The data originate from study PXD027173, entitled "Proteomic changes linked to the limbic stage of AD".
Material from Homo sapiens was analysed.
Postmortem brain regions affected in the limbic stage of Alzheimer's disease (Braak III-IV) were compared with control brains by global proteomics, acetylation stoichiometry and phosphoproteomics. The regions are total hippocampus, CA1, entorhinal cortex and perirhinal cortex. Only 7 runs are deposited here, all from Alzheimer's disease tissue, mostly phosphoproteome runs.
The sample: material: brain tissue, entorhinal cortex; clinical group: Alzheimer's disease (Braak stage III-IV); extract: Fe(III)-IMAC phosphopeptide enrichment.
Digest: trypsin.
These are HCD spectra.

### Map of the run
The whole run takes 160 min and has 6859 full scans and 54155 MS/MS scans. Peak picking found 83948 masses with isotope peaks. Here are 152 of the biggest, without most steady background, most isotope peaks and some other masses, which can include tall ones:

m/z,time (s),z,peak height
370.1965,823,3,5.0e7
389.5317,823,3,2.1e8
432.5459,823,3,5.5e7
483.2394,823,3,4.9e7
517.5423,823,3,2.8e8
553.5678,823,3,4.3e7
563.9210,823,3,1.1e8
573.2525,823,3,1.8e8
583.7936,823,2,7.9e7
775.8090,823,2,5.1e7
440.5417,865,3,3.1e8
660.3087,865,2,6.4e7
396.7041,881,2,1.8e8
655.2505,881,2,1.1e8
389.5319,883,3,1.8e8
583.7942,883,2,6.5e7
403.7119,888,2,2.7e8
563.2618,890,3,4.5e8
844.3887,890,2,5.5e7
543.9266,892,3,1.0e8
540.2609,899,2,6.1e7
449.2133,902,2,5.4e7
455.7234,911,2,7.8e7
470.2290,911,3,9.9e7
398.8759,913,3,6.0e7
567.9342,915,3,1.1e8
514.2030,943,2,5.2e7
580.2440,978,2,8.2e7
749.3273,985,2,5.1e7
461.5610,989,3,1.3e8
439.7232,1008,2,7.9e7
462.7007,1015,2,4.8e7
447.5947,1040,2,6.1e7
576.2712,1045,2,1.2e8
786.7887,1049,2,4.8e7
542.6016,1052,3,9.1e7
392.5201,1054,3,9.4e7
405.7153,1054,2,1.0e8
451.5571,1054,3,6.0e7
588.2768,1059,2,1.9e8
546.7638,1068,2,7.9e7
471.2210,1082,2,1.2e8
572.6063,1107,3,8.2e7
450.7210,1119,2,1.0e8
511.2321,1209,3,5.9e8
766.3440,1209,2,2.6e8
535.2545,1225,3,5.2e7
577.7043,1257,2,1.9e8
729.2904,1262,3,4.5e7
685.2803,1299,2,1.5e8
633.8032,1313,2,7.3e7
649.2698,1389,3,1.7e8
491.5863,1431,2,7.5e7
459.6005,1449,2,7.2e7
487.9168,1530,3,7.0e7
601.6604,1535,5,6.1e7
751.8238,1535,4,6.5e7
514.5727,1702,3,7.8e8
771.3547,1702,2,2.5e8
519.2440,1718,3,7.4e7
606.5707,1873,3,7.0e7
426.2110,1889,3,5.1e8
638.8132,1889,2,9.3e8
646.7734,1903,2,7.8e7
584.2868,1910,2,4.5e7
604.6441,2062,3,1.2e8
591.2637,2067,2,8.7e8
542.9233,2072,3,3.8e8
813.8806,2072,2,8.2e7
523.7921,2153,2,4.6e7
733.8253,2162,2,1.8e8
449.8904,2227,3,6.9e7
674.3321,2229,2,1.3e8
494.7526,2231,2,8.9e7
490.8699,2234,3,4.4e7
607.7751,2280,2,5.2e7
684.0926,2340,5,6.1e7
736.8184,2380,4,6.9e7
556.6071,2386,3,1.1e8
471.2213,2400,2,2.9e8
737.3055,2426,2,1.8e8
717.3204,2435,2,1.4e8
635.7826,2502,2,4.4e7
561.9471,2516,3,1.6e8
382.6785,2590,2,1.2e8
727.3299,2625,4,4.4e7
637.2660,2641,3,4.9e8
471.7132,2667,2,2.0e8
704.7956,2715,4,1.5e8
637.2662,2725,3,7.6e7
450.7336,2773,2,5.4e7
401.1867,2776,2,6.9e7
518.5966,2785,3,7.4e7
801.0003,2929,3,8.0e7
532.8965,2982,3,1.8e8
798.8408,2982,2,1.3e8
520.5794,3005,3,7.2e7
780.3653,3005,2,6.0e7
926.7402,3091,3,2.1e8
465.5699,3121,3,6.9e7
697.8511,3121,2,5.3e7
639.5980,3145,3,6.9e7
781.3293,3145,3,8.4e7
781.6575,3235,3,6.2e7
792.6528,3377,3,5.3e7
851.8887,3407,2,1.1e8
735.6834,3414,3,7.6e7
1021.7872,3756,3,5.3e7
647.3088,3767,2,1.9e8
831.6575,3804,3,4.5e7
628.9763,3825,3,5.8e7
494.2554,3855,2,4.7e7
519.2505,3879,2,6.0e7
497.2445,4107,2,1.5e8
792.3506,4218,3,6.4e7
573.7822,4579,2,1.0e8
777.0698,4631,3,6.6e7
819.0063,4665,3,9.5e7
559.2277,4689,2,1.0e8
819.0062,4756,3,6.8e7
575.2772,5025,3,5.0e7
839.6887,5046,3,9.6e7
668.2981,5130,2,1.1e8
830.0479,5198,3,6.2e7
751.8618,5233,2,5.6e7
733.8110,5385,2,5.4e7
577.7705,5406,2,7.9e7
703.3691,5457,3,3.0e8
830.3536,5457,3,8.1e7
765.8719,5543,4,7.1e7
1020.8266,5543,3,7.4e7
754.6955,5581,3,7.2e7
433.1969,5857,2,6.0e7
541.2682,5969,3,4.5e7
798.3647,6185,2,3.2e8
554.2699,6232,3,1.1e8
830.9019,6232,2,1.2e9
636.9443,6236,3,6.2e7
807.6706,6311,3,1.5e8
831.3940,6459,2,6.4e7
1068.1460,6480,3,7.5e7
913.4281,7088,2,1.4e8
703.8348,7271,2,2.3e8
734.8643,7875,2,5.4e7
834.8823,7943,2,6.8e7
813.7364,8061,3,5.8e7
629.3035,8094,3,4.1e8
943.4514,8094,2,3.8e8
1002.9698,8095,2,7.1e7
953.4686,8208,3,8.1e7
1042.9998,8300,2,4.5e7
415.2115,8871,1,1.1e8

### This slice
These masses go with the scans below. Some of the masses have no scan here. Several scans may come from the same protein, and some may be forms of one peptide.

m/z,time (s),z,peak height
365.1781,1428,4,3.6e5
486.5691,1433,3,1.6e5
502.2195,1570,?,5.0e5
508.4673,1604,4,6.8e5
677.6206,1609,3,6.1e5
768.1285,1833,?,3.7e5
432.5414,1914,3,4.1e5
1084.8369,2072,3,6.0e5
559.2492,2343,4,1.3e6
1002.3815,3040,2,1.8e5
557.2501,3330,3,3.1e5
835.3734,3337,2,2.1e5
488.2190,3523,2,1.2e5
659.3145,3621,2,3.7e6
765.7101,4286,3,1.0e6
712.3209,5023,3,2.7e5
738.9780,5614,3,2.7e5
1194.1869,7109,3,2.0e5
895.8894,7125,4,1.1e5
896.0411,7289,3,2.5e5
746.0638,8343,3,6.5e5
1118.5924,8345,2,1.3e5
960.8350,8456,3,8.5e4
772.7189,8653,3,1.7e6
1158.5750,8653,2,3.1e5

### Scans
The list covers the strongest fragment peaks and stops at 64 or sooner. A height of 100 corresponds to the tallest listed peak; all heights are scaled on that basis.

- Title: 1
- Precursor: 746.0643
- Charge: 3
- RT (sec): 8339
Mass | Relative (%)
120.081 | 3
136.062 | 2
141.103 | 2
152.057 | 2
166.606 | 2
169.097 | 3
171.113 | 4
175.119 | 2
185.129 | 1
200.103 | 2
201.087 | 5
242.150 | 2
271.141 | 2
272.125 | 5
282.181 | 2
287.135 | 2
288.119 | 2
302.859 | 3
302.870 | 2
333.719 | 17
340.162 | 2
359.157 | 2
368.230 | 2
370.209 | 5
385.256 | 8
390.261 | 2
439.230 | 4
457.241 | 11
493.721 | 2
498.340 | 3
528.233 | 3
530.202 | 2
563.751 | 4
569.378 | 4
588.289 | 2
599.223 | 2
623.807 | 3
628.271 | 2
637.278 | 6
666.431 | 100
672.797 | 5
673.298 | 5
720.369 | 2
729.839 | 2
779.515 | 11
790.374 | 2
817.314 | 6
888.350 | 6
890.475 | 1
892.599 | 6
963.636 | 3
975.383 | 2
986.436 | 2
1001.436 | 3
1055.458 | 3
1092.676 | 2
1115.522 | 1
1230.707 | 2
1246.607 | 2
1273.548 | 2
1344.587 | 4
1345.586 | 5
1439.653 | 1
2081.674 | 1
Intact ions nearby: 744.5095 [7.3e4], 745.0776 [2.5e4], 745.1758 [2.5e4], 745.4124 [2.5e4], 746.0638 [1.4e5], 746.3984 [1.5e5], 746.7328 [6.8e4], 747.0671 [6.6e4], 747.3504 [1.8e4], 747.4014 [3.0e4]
Peptide call: VAAQSPPS(ph)PASAEALLPALPLR - confident
Protein: Centrosomal protein of 170 kDa protein B (CEP170B, Q9Y4F5)
Ion assignments: y1 = 175.119, y3 = 385.256, y4 = 498.340, y5 = 569.378, y6 = 666.431, y6^2+ = 333.719, y7 = 779.515, y7^2+ = 390.261, y8 = 892.599, y9 = 963.636, y10 = 1092.676, y17^2+ = 890.475, b2 = 171.113, b3 = 242.150, b4 = 370.209, b5 = 457.241, b10 = 986.436, b13 = 1273.548, b14 = 1344.587, y3-NH3 = 368.230, b5-H2O = 439.230, b8-H3PO4 = 720.369, b11-H2O = 1055.458, b14-H3PO4 = 1246.607, b15-H2O = 1439.653, internal-PA-CO = 141.103, internal-PA = 169.097, internal-AL = 185.129, internal-AQ = 200.103, internal-AE = 201.087, internal-AAQ = 271.141, internal-AEA = 272.125, internal-LPA = 282.181, internal-AQS = 287.135, internal-SAE = 288.119, internal-ASAE = 359.157, internal-PPS(ph)PA = 530.202, b14 isotope = 1345.586

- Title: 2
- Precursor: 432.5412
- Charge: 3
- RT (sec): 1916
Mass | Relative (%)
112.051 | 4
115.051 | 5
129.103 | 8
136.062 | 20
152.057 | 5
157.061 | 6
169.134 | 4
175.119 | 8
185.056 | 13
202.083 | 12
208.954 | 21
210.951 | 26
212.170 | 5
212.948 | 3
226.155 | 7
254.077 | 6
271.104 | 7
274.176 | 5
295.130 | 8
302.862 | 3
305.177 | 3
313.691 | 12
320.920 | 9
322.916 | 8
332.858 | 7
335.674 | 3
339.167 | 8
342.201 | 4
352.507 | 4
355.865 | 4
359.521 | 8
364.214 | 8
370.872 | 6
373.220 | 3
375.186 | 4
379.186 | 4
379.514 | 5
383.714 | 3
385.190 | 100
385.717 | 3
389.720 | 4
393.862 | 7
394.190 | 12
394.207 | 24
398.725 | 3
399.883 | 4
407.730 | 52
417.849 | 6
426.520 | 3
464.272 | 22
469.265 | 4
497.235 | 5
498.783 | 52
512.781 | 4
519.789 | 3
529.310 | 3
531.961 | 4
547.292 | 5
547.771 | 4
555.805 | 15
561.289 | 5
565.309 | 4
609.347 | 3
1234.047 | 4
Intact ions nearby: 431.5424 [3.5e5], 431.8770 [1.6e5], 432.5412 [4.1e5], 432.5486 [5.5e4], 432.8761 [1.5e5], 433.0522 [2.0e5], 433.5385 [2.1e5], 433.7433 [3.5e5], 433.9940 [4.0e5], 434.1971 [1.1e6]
Peptide call: SNS(ph)LSTPRPTR - confident
Protein: Centrosomal protein of 170 kDa protein B (CEP170B, Q9Y4F5)
Ion assignments: y1 = 175.119, y3 = 373.220, y5^2+ = 313.691, y6^2+ = 364.214, y7^2+ = 407.730, y8^2+ = 464.272, y9^2+ = 547.771, b2 = 202.083, y5-NH3 = 609.347, y5-NH3^2+ = 305.177, y7-H2O^2+ = 398.725, y9-H3PO4^2+ = 498.783, y10-H3PO4^2+ = 555.805, b2-NH3 = 185.056, b3-H3PO4 = 271.104, p-H3PO4^3+ = 399.883

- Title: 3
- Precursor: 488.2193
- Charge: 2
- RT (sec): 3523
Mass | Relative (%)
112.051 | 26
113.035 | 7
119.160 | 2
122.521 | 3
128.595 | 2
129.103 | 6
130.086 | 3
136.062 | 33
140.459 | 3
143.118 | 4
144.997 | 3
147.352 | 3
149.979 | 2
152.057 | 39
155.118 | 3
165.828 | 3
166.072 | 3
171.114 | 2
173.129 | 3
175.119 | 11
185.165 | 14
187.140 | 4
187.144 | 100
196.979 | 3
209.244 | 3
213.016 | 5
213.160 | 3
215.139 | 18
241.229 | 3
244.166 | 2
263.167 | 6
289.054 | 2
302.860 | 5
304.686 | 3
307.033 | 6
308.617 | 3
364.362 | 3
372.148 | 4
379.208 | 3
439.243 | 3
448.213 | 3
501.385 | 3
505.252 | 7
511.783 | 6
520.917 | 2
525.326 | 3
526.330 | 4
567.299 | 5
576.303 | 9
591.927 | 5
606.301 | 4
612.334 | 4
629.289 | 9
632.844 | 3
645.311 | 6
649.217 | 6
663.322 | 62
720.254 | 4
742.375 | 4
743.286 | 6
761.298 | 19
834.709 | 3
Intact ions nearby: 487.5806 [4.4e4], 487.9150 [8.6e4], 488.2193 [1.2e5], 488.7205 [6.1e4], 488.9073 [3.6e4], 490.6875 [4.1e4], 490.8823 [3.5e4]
Peptide call: TLGTGS(ph)FGR - probable; TLGT(ph)GSFGR - unlikely
The fragments leave the site open.
Protein: cAMP-dependent protein kinase catalytic subunit beta (PRKACB, P22694) (or a close relative)
Ion assignments (first sequence): y1 = 175.119, y3 = 379.208, y7 = 761.298, b2 = 215.139, y5-H3PO4 = 505.252, y6-H3PO4 = 606.301, y7-H3PO4 = 663.322, y7-H2O = 743.286, y7-H2O^2+ = 372.148, a2 = 187.144, a3 = 244.166, internal-LG-CO = 143.118, internal-LG = 171.114

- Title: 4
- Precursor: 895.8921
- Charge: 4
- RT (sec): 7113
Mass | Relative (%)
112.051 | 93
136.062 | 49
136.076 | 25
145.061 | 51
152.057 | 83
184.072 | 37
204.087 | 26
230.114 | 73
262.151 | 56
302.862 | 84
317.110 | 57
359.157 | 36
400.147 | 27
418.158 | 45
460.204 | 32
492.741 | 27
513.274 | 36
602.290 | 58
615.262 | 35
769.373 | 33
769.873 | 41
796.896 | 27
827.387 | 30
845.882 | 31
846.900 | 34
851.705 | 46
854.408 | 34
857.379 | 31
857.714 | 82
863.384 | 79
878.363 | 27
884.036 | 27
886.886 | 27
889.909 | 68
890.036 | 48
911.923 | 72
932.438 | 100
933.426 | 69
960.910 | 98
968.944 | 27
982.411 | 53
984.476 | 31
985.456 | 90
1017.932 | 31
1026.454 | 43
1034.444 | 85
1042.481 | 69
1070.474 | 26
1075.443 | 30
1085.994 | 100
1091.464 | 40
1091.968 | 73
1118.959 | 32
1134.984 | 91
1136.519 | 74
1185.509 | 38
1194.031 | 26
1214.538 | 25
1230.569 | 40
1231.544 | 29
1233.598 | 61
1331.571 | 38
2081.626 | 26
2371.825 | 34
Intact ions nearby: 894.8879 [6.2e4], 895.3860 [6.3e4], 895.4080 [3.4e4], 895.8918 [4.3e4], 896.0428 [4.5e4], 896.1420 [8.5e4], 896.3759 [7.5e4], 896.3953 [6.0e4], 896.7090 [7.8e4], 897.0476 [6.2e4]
Peptide call: LFGQEELDPDSLSDASGS(ph)DGGRGPEPGVEPQDSR - probable
Protein: Centrosomal protein of 170 kDa protein B (CEP170B, Q9Y4F5)
Ion assignments: y2 = 262.151, y5 = 602.290, y9 = 984.476, y9^2+ = 492.741, y15^2+ = 769.373, y19^2+ = 982.411, y20^2+ = 1017.932, y21^2+ = 1075.443, y22^2+ = 1118.959, b8 = 932.438, b11 = 1231.544, y18-H3PO4^2+ = 889.909, y19-H3PO4^2+ = 933.426, y20-H3PO4^2+ = 968.944, y21-H3PO4^2+ = 1026.454, internal-PDSLSD = 615.262, y15^2+ isotope = 769.873

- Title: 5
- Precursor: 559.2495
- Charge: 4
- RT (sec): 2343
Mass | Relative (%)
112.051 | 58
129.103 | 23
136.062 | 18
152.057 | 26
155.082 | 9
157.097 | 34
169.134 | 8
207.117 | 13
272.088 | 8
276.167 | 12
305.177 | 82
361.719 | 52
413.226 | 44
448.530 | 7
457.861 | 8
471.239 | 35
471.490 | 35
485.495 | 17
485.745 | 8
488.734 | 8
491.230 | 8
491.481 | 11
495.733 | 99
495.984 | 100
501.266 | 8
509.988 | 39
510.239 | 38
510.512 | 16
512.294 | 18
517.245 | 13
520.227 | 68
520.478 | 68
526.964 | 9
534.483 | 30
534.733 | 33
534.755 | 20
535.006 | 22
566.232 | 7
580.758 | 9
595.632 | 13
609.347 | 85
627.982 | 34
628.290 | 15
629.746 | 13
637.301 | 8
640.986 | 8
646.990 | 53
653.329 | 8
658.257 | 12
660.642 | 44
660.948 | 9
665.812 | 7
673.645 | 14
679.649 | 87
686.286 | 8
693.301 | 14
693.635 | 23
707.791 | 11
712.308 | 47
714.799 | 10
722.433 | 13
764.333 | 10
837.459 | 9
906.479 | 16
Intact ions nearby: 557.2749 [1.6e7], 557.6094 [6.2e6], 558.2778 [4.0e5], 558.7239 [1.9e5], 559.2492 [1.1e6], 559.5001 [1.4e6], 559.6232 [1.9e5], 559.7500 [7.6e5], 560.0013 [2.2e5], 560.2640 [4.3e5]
Peptide call: VGPGDDRHS(ph)TKS(ph)DLPVHTR - possible; VGPGDDRHST(ph)KS(ph)DLPVHTR - unlikely; VGPGDDRHS(ph)T(ph)KSDLPVHTR - unlikely
The fragments leave the site open.
Protein: Centrosomal protein of 170 kDa protein B (CEP170B, Q9Y4F5)
Ion assignments (first sequence): y2 = 276.167, y3 = 413.226, y3^2+ = 207.117, y4 = 512.294, y5 = 609.347, y5^2+ = 305.177, y6 = 722.433, y6^2+ = 361.719, y7 = 837.459, y16^3+ = 660.948, y17^3+ = 693.301, y17^4+ = 520.227, y18^3+ = 712.308, y18^4+ = 534.483, b2 = 157.097, y8-H3PO4 = 906.479, b13-H3PO4^2+ = 707.791, b14-H3PO4^2+ = 764.333, a2 = 129.103, p-H3PO4^4+ = 534.755, y17^4+ isotope = 520.478, y18^4+ isotope = 534.733, p-H3PO4^4+ isotope = 535.006, y17^3+ isotope = 693.635

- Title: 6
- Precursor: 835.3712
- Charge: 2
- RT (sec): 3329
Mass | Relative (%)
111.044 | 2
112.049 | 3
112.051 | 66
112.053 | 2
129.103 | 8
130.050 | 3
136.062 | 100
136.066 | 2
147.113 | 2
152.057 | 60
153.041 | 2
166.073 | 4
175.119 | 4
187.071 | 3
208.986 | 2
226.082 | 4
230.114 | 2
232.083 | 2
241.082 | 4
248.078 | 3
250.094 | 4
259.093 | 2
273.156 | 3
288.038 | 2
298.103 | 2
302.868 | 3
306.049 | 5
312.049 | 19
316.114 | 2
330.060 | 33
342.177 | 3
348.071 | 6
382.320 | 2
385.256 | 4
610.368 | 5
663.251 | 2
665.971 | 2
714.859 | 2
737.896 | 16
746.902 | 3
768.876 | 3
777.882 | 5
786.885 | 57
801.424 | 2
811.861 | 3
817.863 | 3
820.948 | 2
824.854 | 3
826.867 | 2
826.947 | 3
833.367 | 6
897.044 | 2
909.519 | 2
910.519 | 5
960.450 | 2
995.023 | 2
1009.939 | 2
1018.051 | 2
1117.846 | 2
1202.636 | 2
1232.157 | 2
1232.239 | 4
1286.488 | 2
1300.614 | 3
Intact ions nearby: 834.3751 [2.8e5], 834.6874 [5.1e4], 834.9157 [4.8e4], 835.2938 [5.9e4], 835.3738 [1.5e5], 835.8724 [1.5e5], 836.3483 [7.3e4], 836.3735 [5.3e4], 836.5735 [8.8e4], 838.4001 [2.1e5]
Peptide call: SGKS(ph)GPS(ph)PTTPQPLR - likely
Protein: Centrosomal protein of 170 kDa protein B (CEP170B, Q9Y4F5), if the peptide is right
Ion assignments: y1 = 175.119, y3 = 385.256, y5 = 610.368, y8 = 909.519, b3 = 273.156, b4-H3PO4 = 342.177, b7-H3PO4 = 663.251

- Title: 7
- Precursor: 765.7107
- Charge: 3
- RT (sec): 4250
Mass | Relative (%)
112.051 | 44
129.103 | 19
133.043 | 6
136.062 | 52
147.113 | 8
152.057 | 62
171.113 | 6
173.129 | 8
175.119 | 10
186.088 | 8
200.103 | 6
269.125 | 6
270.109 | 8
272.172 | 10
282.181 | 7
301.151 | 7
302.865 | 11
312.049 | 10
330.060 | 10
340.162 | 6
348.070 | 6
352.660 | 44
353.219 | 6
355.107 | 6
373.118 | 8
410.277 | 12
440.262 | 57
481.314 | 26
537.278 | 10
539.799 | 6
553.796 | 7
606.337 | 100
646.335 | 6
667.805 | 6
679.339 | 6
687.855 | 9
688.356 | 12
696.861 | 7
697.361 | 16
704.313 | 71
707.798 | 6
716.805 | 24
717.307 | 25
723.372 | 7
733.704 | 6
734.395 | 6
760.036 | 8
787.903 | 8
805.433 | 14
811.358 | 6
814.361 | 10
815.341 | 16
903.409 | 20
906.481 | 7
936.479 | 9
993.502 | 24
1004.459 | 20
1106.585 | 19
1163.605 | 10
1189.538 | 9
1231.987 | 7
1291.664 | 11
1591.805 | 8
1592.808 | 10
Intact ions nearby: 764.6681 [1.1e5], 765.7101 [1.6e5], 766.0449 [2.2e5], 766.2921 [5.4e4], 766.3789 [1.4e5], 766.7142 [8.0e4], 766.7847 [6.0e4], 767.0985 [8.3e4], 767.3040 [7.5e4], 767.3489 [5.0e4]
Peptide call: KPLAAPGDGEGLGQTAQPS(ph)PPAR - confident
Protein: Centrosomal protein of 170 kDa protein B (CEP170B, Q9Y4F5)
Ion assignments: y1 = 175.119, y4 = 440.262, y6 = 704.313, y6^2+ = 352.660, y8 = 903.409, y9 = 1004.459, y11 = 1189.538, b4 = 410.277, b5 = 481.314, b10 = 936.479, b11 = 993.502, b12 = 1106.585, b12^2+ = 553.796, b13 = 1163.605, b14 = 1291.664, b14^2+ = 646.335, b15^2+ = 696.861, b17 = 1591.805, y6-H3PO4 = 606.337, y7-H3PO4 = 734.395, y7-H2O = 814.361, y7-NH3 = 815.341, y8-H3PO4 = 805.433, y9-H3PO4 = 906.481, b15-H2O^2+ = 687.855, b16-H2O^2+ = 723.372, p-NH3^3+ = 760.036, internal-GL = 171.113, internal-GQ = 186.088, internal-AQ = 200.103, internal-PGD = 270.109, internal-PLA = 282.181, internal-QTA = 301.151, internal-PLAA = 353.219, b15-H2O^2+ isotope = 688.356, b17 isotope = 1592.808

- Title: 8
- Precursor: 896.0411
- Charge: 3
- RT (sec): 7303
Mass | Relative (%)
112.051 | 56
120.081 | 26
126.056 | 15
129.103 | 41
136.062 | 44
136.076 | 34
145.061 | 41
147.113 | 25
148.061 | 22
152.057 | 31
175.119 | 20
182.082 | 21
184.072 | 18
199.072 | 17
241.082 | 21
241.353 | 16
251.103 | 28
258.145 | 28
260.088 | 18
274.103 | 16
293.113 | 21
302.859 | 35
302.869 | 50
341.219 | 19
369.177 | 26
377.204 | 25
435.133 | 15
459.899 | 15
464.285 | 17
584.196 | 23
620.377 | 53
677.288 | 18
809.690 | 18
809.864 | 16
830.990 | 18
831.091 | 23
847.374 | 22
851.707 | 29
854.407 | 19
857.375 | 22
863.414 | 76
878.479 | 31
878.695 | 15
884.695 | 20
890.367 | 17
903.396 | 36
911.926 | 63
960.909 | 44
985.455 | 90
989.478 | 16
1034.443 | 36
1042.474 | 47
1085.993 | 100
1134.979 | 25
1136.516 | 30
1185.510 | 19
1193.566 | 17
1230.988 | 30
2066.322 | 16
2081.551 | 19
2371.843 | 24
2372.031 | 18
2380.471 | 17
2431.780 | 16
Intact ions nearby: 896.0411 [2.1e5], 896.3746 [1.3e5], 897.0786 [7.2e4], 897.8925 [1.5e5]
Peptide call: GSGDTSNFDDYEEEDIRVS(ph)ITEK - probable
Protein: cAMP-dependent protein kinase catalytic subunit beta (PRKACB, P22694)
Ion assignments: y1 = 147.113, y3 = 377.204, y14^2+ = 903.396, y15^2+ = 960.909, y16^2+ = 1034.443, y18^2+ = 1134.979, y19^2+ = 1185.510, b2 = 145.061, y1-H2O = 129.103, y2-H2O = 258.145, y8-H3PO4^2+ = 464.285, y14-H3PO4^2+ = 854.407, y15-H3PO4^2+ = 911.926, y16-H3PO4^2+ = 985.455, y17-H3PO4^2+ = 1042.474, y18-H3PO4^2+ = 1085.993, y19-H3PO4^2+ = 1136.516, b3-H2O = 184.072, p-NH3^3+ = 890.367, internal-SGD = 260.088, internal-GDT = 274.103, internal-YE = 293.113, Imm-F = 120.081, Imm-Y = 136.076

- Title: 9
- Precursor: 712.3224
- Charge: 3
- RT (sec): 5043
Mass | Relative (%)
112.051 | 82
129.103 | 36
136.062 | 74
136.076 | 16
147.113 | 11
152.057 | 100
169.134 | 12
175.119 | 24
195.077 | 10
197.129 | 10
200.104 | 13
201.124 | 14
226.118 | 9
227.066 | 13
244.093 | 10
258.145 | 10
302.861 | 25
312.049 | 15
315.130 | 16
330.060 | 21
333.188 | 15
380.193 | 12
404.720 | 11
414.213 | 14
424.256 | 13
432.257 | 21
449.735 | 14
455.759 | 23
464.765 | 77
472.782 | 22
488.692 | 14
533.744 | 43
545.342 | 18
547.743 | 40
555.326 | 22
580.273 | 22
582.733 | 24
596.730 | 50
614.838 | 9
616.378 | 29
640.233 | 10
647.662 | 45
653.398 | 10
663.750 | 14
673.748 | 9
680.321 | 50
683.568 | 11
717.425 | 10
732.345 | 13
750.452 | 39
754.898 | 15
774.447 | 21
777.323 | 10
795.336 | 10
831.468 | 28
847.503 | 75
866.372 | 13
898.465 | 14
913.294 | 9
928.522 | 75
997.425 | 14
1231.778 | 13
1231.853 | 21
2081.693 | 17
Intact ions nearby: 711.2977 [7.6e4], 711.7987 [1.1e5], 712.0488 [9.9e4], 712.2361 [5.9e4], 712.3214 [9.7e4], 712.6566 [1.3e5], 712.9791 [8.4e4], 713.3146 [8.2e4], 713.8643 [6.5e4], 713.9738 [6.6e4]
Peptide call: EM(ox)SPS(ph)PPAAQDPGGTALVSAR - possible; EM(ox)S(ph)PSPPAAQDPGGTALVSAR - possible
The fragments leave the site open.
Protein: Centrosomal protein of 170 kDa protein B (CEP170B, Q9Y4F5)
Ion assignments (first sequence): y1 = 175.119, y3 = 333.188, y4 = 432.257, y5 = 545.342, y6 = 616.378, y7 = 717.425, y8 = 774.447, y9 = 831.468, y10 = 928.522, y10^2+ = 464.765, y10-H2O^2+ = 455.759, b8-H3PO4 = 795.336, b9-H3PO4 = 866.372, internal-VSA = 258.145, internal-AQD = 315.130, internal-PPAAQD = 580.273

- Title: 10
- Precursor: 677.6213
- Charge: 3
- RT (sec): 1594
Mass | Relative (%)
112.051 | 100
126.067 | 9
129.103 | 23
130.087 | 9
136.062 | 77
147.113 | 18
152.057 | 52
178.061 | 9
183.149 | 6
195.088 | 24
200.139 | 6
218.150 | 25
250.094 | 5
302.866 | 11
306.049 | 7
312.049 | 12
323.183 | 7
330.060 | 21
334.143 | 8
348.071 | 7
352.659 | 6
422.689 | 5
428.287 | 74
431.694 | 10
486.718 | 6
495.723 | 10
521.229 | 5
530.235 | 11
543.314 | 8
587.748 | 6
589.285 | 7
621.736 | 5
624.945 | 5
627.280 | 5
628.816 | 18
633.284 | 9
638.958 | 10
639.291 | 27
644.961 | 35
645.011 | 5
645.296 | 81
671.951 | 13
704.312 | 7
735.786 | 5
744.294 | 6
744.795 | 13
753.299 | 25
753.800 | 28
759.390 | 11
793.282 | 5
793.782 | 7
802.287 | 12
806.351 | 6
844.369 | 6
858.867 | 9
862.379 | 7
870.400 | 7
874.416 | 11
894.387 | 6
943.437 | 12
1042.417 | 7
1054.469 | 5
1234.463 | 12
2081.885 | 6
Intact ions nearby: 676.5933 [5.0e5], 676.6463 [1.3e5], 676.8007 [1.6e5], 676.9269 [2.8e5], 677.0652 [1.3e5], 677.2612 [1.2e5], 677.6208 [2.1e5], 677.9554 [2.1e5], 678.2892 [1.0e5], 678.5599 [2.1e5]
Peptide call: GHKHEDGTQS(ph)DSEDPLAK - confident
Protein: Centrosomal protein of 170 kDa protein B (CEP170B, Q9Y4F5)
Ion assignments: y1 = 147.113, y2 = 218.150, y4 = 428.287, y5 = 543.314, y7 = 759.390, y8 = 874.416, b2 = 195.088, b3 = 323.183, b5 = 589.285, b6 = 704.312, b6^2+ = 352.659, b8 = 862.379, b8^2+ = 431.694, b9^2+ = 495.723, b14^2+ = 802.287, y1-H2O = 129.103, y1-NH3 = 130.087, y2-H2O = 200.139, y9-H3PO4 = 943.437, b8-H2O = 844.369, b8-H2O^2+ = 422.689, b9-H2O^2+ = 486.718, b10-H3PO4^2+ = 530.235, b11-H3PO4^2+ = 587.748, b14-H3PO4^2+ = 753.299, b14-H2O^2+ = 793.282, b14-NH3^2+ = 793.782, p-H3PO4^3+ = 644.961, p-NH3^3+ = 671.951, b14-H3PO4^2+ isotope = 753.800

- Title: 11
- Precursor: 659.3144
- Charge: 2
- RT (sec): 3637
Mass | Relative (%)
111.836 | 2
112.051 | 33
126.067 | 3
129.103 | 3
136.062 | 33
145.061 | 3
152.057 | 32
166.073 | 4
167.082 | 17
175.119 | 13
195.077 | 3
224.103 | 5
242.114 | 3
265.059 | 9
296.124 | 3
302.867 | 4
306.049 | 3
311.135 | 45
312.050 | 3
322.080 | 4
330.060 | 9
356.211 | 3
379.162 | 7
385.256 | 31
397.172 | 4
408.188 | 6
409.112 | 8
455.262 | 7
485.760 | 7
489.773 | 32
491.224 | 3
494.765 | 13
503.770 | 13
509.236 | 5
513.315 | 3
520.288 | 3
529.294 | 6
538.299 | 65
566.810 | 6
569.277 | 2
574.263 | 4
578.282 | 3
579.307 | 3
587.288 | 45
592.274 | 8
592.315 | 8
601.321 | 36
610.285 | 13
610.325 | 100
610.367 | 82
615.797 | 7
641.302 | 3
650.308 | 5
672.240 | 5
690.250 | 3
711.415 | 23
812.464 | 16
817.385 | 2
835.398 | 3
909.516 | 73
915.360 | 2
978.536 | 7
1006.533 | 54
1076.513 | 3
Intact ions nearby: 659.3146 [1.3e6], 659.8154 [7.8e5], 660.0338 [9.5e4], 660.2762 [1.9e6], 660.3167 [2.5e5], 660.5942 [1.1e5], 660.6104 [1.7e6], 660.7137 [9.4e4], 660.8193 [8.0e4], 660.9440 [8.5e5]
Peptide call: SGPS(ph)PTTPQPLR - confident
Protein: Centrosomal protein of 170 kDa protein B (CEP170B, Q9Y4F5)
Ion assignments: y1 = 175.119, y3 = 385.256, y4 = 513.315, y5 = 610.367, y6 = 711.415, y6^2+ = 356.211, y7 = 812.464, y8 = 909.516, y8^2+ = 455.262, y9 = 1076.513, y10^2+ = 587.288, y11^2+ = 615.797, b2 = 145.061, b3 = 242.114, b4 = 409.112, y9-H3PO4 = 978.536, y9-H3PO4^2+ = 489.773, y10-H3PO4^2+ = 538.299, y10-H2O^2+ = 578.282, y11-H3PO4^2+ = 566.810, b3-H2O = 224.103, b4-H3PO4 = 311.135, b5-H3PO4 = 408.188, b6-H3PO4 = 509.236, b7-H3PO4 = 610.285, b7-H2O = 690.250, b9-H3PO4 = 835.398, b9-H2O = 915.360, p-H3PO4^2+ = 610.325, p-H2O^2+ = 650.308, internal-PS(ph) = 265.059, internal-GPS(ph) = 322.080

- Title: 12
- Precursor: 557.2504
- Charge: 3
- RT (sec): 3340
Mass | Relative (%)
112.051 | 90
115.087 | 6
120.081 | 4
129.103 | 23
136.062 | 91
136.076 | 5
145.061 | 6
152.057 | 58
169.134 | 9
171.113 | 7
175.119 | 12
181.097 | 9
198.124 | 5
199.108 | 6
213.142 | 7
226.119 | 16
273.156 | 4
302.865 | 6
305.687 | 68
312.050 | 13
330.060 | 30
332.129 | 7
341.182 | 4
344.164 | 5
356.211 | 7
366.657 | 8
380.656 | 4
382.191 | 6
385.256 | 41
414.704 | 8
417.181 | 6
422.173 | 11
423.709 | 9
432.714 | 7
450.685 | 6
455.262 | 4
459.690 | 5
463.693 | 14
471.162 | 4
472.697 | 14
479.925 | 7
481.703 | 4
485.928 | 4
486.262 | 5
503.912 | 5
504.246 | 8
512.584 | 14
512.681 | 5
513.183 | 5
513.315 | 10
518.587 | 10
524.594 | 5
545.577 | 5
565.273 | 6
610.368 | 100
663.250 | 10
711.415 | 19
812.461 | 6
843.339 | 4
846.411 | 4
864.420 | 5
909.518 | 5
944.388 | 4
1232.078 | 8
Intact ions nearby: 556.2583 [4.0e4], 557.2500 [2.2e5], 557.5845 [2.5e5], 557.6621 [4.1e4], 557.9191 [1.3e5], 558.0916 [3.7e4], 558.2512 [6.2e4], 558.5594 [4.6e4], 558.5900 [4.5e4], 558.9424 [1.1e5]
Against scan 11, the neutral mass is about 352.12 Da heavier. Shared peaks include scan 11's y3, y4, y5, y6, y6^2+, y7, y8 and y8^2+.
Peptide call: SGKS(ph)GPS(ph)PTTPQPLR - probable
Protein: Centrosomal protein of 170 kDa protein B (CEP170B, Q9Y4F5)
Ion assignments: y1 = 175.119, y3 = 385.256, y4 = 513.315, y5 = 610.368, y5^2+ = 305.687, y6 = 711.415, y6^2+ = 356.211, y7 = 812.461, y8 = 909.518, y8^2+ = 455.262, b2 = 145.061, b3 = 273.156, b7-H3PO4 = 663.250, b7-H3PO4^2+ = 332.129, b8-H3PO4^2+ = 380.656, b9-H2O^2+ = 471.162, b10-H3PO4^2+ = 481.703, p-H3PO4^3+ = 524.594

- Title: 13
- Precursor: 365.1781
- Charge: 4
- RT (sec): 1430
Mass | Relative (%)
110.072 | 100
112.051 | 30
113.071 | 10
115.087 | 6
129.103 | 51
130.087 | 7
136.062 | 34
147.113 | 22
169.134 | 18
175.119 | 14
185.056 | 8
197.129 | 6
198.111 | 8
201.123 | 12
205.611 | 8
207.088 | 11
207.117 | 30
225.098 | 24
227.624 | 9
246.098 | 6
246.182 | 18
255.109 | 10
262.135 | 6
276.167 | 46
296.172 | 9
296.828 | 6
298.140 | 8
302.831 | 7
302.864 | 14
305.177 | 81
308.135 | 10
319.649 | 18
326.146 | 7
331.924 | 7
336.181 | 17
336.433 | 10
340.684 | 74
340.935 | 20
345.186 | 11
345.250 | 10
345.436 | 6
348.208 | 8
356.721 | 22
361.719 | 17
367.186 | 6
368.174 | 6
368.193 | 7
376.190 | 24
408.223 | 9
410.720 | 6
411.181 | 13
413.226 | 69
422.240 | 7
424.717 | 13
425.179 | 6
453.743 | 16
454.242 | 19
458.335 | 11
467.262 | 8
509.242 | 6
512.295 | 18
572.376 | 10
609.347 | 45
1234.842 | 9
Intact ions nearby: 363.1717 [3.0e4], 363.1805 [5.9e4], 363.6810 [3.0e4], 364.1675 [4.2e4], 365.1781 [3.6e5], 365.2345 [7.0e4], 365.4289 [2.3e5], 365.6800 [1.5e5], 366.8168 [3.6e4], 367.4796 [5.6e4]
Peptide call: HSTKS(ph)DLPVHTR - confident
Protein: Centrosomal protein of 170 kDa protein B (CEP170B, Q9Y4F5)
Ion assignments: y1 = 175.119, y2 = 276.167, y3 = 413.226, y3^2+ = 207.117, y4 = 512.295, y5 = 609.347, y5^2+ = 305.177, y6^2+ = 361.719, b2 = 225.098, b3 = 326.146, b4 = 454.242, b4^2+ = 227.624, b7^2+ = 425.179, y3-H2O^2+ = 198.111, y5-H2O^2+ = 296.172, y7-NH3^2+ = 410.720, y8-H3PO4^2+ = 453.743, b2-H2O = 207.088, b3-H2O = 308.135, b5-H3PO4^2+ = 262.135, b6-H3PO4^2+ = 319.649, b7-H3PO4^2+ = 376.190, b8-H3PO4^2+ = 424.717, p-H3PO4^4+ = 340.684, internal-PV-CO = 169.134, internal-PV = 197.129, Imm-H = 110.072, p-H3PO4^4+ isotope = 340.935

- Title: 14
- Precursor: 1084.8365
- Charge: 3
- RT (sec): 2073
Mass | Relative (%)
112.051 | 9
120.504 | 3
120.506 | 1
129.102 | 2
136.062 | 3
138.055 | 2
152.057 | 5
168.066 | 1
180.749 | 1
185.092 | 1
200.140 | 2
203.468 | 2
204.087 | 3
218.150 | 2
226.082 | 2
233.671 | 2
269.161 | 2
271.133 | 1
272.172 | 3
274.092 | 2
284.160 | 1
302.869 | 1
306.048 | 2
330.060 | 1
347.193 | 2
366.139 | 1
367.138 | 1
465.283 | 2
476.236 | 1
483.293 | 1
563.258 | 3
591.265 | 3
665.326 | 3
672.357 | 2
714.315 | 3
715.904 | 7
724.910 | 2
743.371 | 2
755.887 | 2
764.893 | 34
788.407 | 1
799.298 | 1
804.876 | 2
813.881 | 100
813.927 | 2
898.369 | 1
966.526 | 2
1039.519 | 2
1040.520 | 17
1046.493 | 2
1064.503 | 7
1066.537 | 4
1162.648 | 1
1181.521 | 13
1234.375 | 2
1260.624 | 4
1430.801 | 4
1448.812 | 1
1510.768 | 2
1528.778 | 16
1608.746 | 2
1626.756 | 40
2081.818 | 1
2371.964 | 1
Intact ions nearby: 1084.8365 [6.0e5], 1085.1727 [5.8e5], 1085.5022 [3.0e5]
Peptide call: unknown

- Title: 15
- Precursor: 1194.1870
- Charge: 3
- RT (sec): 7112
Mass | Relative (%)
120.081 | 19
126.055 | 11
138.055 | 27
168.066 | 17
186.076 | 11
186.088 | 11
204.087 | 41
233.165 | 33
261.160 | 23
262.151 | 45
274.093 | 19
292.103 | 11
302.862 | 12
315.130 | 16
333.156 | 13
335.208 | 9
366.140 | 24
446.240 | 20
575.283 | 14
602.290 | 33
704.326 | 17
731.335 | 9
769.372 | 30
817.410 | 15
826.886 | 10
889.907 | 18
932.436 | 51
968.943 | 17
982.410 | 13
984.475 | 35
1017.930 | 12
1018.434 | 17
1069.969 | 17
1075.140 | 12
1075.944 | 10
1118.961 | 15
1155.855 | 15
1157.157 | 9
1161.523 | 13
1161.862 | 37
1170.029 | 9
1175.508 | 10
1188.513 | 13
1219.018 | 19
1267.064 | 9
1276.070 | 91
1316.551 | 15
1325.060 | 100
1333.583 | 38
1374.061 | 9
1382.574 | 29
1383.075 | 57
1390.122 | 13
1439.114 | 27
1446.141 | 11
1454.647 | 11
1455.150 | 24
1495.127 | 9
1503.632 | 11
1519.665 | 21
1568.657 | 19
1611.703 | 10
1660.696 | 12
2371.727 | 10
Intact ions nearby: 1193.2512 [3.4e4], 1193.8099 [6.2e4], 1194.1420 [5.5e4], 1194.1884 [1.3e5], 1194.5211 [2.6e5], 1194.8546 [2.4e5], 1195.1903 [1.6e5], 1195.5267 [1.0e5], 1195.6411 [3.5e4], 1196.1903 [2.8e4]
The same neutral mass as scan 4, in a different charge state and at about the same time. Recurring here: scan 4's b8, y2, y5, y9, y15^2+, y19^2+, y20^2+ and y22^2+.
Peptide call: LFGQEELDPDSLSDASGS(ph)DGGRGPEPGVEPQDSR - probable; LFGQEELDPDSLSDAS(ph)GSDGGRGPEPGVEPQDSR - unlikely
The fragments leave the site open.
Protein: Centrosomal protein of 170 kDa protein B (CEP170B, Q9Y4F5)
Ion assignments (first sequence): y2 = 262.151, y5 = 602.290, y6 = 731.335, y9 = 984.475, y15^2+ = 769.372, y16^2+ = 826.886, y19^2+ = 982.410, y20^2+ = 1017.930, y22^2+ = 1118.961, y23^2+ = 1175.508, y24^2+ = 1219.018, y26^2+ = 1325.060, y27^2+ = 1382.574, y28^2+ = 1439.114, y29^2+ = 1503.632, y32^2+ = 1660.696, b2 = 261.160, b4 = 446.240, b5 = 575.283, b6 = 704.326, b7 = 817.410, b8 = 932.436, y18-H3PO4^2+ = 889.907, y20-H3PO4^2+ = 968.943, y22-H3PO4^2+ = 1069.969, y24-H3PO4^2+ = 1170.029, y26-H3PO4^2+ = 1276.070, y26-NH3^2+ = 1316.551, y27-H3PO4^2+ = 1333.583, y27-NH3^2+ = 1374.061, y28-H3PO4^2+ = 1390.122, y29-H3PO4^2+ = 1454.647, y29-NH3^2+ = 1495.127, y32-H3PO4^2+ = 1611.703, a2 = 233.165, p-H3PO4^3+ = 1161.523, p-NH3^3+ = 1188.513, internal-GQ = 186.088, internal-GQE = 315.130, internal-FGQ = 333.156, Imm-F = 120.081, y20^2+ isotope = 1018.434, p-H3PO4^3+ isotope = 1161.862, y27^2+ isotope = 1383.075, y29-H3PO4^2+ isotope = 1455.150

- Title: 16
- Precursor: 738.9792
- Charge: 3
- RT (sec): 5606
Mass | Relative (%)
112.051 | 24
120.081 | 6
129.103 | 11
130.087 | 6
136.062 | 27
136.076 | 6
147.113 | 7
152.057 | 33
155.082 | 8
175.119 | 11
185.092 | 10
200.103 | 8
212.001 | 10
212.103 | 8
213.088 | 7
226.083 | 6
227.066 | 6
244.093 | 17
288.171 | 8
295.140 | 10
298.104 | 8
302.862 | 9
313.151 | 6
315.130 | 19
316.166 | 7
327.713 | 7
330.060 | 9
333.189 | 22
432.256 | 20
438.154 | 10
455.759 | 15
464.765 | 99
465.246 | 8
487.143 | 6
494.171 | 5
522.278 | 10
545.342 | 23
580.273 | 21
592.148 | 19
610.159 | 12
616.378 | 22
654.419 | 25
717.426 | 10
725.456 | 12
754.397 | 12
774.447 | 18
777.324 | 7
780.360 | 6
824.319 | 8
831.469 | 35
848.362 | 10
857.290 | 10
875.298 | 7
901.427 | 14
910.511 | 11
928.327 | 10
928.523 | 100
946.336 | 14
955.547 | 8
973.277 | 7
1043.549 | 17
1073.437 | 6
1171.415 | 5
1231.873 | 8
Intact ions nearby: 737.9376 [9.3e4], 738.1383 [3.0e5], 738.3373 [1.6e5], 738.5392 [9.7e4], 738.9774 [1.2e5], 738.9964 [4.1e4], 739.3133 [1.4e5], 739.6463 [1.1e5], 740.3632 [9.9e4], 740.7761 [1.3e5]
Peptide call: EM(ox)S(ph)PS(ph)PPAAQDPGGTALVSAR - confident
Protein: Centrosomal protein of 170 kDa protein B (CEP170B, Q9Y4F5)
Ion assignments: y1 = 175.119, y3 = 333.189, y4 = 432.256, y5 = 545.342, y6 = 616.378, y7 = 717.426, y8 = 774.447, y9 = 831.469, y10 = 928.523, y10^2+ = 464.765, y11 = 1043.549, y11^2+ = 522.278, y16^2+ = 754.397, b8 = 973.277, y3-NH3 = 316.166, y10-H2O = 910.511, y10-H2O^2+ = 455.759, b2-CH4SO = 213.088, b5-H3PO4 = 610.159, b8-H3PO4 = 875.298, b9-H3PO4 = 946.336, internal-PG = 155.082, internal-AQ = 200.103, internal-PGG = 212.103, internal-QD = 244.093, internal-PGGT = 313.151, internal-AQD = 315.130, internal-PPAAQ = 465.246, internal-PPAAQD = 580.273

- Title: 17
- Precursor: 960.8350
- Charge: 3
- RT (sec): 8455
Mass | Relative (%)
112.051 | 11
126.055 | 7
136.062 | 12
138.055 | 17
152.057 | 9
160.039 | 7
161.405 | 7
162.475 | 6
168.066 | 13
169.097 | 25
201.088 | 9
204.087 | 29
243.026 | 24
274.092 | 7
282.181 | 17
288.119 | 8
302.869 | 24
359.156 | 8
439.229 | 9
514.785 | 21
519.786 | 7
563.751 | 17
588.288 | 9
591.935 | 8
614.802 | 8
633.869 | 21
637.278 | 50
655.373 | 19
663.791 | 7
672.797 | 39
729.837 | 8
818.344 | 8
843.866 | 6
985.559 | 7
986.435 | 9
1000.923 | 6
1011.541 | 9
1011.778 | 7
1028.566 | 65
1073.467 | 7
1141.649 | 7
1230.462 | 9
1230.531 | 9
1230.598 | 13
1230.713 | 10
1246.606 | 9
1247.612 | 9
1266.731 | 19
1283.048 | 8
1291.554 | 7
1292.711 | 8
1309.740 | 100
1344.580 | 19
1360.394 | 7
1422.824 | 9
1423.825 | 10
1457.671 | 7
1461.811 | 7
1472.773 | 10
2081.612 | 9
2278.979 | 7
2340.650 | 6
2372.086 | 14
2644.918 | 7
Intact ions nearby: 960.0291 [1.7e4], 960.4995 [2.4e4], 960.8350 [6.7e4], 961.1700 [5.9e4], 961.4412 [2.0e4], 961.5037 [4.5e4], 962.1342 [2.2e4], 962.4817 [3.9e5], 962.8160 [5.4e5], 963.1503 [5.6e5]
Peptide call: VAAQS(ph)PPSPASAEALLPALPLRN(deam)FPQR isolated at M+1 - possible; VAAQS(ph)PPSPASAEALLPALPLRNFPQ(deam)R isolated at M+1 - unlikely
Protein: Centrosomal protein of 170 kDa protein B (CEP170B, Q9Y4F5), if the peptide is right
Ion assignments (first sequence): y8 = 1028.566, y8^2+ = 514.785, y9 = 1141.649, y11 = 1309.740, y11^2+ = 655.373, y12 = 1422.824, b8 = 818.344, b10 = 986.435, b11 = 1073.467, b14 = 1344.580, b15 = 1457.671, y8-NH3 = 1011.541, y11-NH3 = 1292.711, b5-H3PO4 = 439.229, b14-H3PO4 = 1246.606, b16-H3PO4 = 1472.773, internal-LPA = 282.181, internal-SAE = 288.119, internal-ASAE = 359.156, b14-H3PO4 isotope = 1247.612, y12 isotope = 1423.825

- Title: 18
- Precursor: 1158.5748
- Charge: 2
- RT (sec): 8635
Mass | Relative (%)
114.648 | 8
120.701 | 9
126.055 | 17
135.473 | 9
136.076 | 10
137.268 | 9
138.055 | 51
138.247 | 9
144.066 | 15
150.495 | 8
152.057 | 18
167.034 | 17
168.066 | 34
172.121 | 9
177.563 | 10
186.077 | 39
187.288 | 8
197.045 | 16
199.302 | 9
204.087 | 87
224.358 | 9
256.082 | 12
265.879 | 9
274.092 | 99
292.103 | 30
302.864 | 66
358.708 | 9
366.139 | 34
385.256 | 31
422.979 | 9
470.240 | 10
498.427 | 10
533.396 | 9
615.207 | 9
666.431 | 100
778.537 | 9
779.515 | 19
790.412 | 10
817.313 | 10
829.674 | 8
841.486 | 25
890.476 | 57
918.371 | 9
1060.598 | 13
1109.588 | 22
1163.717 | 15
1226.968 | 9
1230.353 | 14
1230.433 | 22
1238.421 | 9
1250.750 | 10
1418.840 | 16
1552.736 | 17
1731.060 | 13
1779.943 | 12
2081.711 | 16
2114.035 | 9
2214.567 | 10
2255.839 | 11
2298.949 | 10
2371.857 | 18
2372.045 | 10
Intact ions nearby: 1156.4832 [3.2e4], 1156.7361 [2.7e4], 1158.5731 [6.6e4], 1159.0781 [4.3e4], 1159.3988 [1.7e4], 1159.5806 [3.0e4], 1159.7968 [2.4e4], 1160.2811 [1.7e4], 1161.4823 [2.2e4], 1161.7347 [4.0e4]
Against scan 1, this peptide measures about 79.96 Da heavier. Recurring here: that scan's y3, y6, y7 and y17^2+.
Peptide call: VAAQS(ph)PPS(ph)PASAEALLPALPLR - probable
Protein: Centrosomal protein of 170 kDa protein B (CEP170B, Q9Y4F5)
Ion assignments: y3 = 385.256, y6 = 666.431, y7 = 779.515, y11 = 1163.717, y12 = 1250.750, y14 = 1418.840, y17 = 1779.943, y17^2+ = 890.476, y17-H3PO4^2+ = 841.486, b16-H3PO4 = 1552.736, p-H3PO4^2+ = 1109.588

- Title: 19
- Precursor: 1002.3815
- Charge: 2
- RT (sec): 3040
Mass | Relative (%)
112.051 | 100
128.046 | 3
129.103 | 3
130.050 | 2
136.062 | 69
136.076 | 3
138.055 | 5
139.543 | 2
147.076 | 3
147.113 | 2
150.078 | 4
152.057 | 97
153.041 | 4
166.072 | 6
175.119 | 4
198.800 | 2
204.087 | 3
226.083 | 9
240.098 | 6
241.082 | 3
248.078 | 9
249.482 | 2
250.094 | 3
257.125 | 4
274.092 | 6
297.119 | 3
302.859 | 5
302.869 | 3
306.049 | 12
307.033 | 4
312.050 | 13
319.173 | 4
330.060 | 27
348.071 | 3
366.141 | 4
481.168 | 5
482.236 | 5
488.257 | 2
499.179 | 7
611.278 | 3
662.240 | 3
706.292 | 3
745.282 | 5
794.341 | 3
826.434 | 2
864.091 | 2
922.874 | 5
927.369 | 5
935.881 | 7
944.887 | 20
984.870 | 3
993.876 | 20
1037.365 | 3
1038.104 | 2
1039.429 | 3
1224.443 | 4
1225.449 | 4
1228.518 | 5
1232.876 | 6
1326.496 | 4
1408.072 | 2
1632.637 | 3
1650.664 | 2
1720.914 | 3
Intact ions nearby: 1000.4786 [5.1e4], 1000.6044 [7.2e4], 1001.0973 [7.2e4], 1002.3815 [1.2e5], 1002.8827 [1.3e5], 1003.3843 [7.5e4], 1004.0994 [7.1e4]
Peptide call: QQGSDYTSTS(ph)EEEYGSR - possible; QQGSDYTST(ph)SEEEYGSR - unlikely; QQGSDYTS(ph)TSEEEYGSR - unlikely
The fragments leave the site open.
Protein: Centrosomal protein of 170 kDa protein B (CEP170B, Q9Y4F5)
Ion assignments (first sequence): y1 = 175.119, y3 = 319.173, y4 = 482.236, y5 = 611.278, y10 = 1224.443, b2 = 257.125, y9-H3PO4 = 1039.429, b2-NH3 = 240.098, b3-NH3 = 297.119, b5-NH3 = 499.179, b6-NH3 = 662.240, Imm-Y = 136.076, y10 isotope = 1225.449

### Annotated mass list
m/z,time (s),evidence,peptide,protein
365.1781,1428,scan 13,HSTKS(ph)DLPVHTR,CEP170B
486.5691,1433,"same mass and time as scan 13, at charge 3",HSTKS(ph)DLPVHTR,CEP170B
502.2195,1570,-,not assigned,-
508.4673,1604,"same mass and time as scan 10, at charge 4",GHKHEDGTQS(ph)DSEDPLAK,CEP170B
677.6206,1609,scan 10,GHKHEDGTQS(ph)DSEDPLAK,CEP170B
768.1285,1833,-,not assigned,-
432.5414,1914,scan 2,SNS(ph)LSTPRPTR,CEP170B
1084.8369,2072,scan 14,not assigned,-
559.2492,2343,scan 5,VGPGDDRHS(ph)TKS(ph)DLPVHTR (site uncertain),CEP170B
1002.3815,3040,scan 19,QQGSDYTSTS(ph)EEEYGSR (site uncertain),CEP170B
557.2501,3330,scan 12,SGKS(ph)GPS(ph)PTTPQPLR,CEP170B
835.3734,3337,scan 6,SGKS(ph)GPS(ph)PTTPQPLR (uncertain),"CEP170B, if the peptide is right"
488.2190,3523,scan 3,TLGTGS(ph)FGR (site uncertain),PRKACB (or a close relative)
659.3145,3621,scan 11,SGPS(ph)PTTPQPLR,CEP170B
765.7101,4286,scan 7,KPLAAPGDGEGLGQTAQPS(ph)PPAR,CEP170B
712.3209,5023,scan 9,EM(ox)SPS(ph)PPAAQDPGGTALVSAR (site uncertain),CEP170B
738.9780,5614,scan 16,EM(ox)S(ph)PS(ph)PPAAQDPGGTALVSAR,CEP170B
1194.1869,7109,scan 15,LFGQEELDPDSLSDASGS(ph)DGGRGPEPGVEPQDSR (site uncertain),CEP170B
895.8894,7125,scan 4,LFGQEELDPDSLSDASGS(ph)DGGRGPEPGVEPQDSR,CEP170B
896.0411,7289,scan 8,GSGDTSNFDDYEEEDIRVS(ph)ITEK,PRKACB
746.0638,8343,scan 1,VAAQSPPS(ph)PASAEALLPALPLR,CEP170B
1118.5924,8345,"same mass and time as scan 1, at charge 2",VAAQSPPS(ph)PASAEALLPALPLR,CEP170B
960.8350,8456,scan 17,VAAQS(ph)PPSPASAEALLPALPLRN(deam)FPQR isolated at M+1 (only a guess),"CEP170B, if the peptide is right"
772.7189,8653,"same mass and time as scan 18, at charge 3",VAAQS(ph)PPS(ph)PASAEALLPALPLR,CEP170B
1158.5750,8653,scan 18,VAAQS(ph)PPS(ph)PASAEALLPALPLR,CEP170B

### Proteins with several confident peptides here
- Scans 1, 2, 4, 5, 7, 9, 10, 11, 12, 13, 15, 16, 18 and 19: 11 peptides of Centrosomal protein of 170 kDa protein B (CEP170B, Q9Y4F5). These scans cover residues 329-347, 351-368, 736-769, 811-833, 966-980, 984-1004, 1112-1122, 1252-1268 and 1541-1562 of its 1589 residues. Scans 6 and 17 may belong here too.
- Scans 3 and 8: 2 peptides of cAMP-dependent protein kinase catalytic subunit beta (PRKACB, P22694). These scans cover residues 49-57 and 321-343 of its 351 residues. 1 of the peptides could also come from a close relative.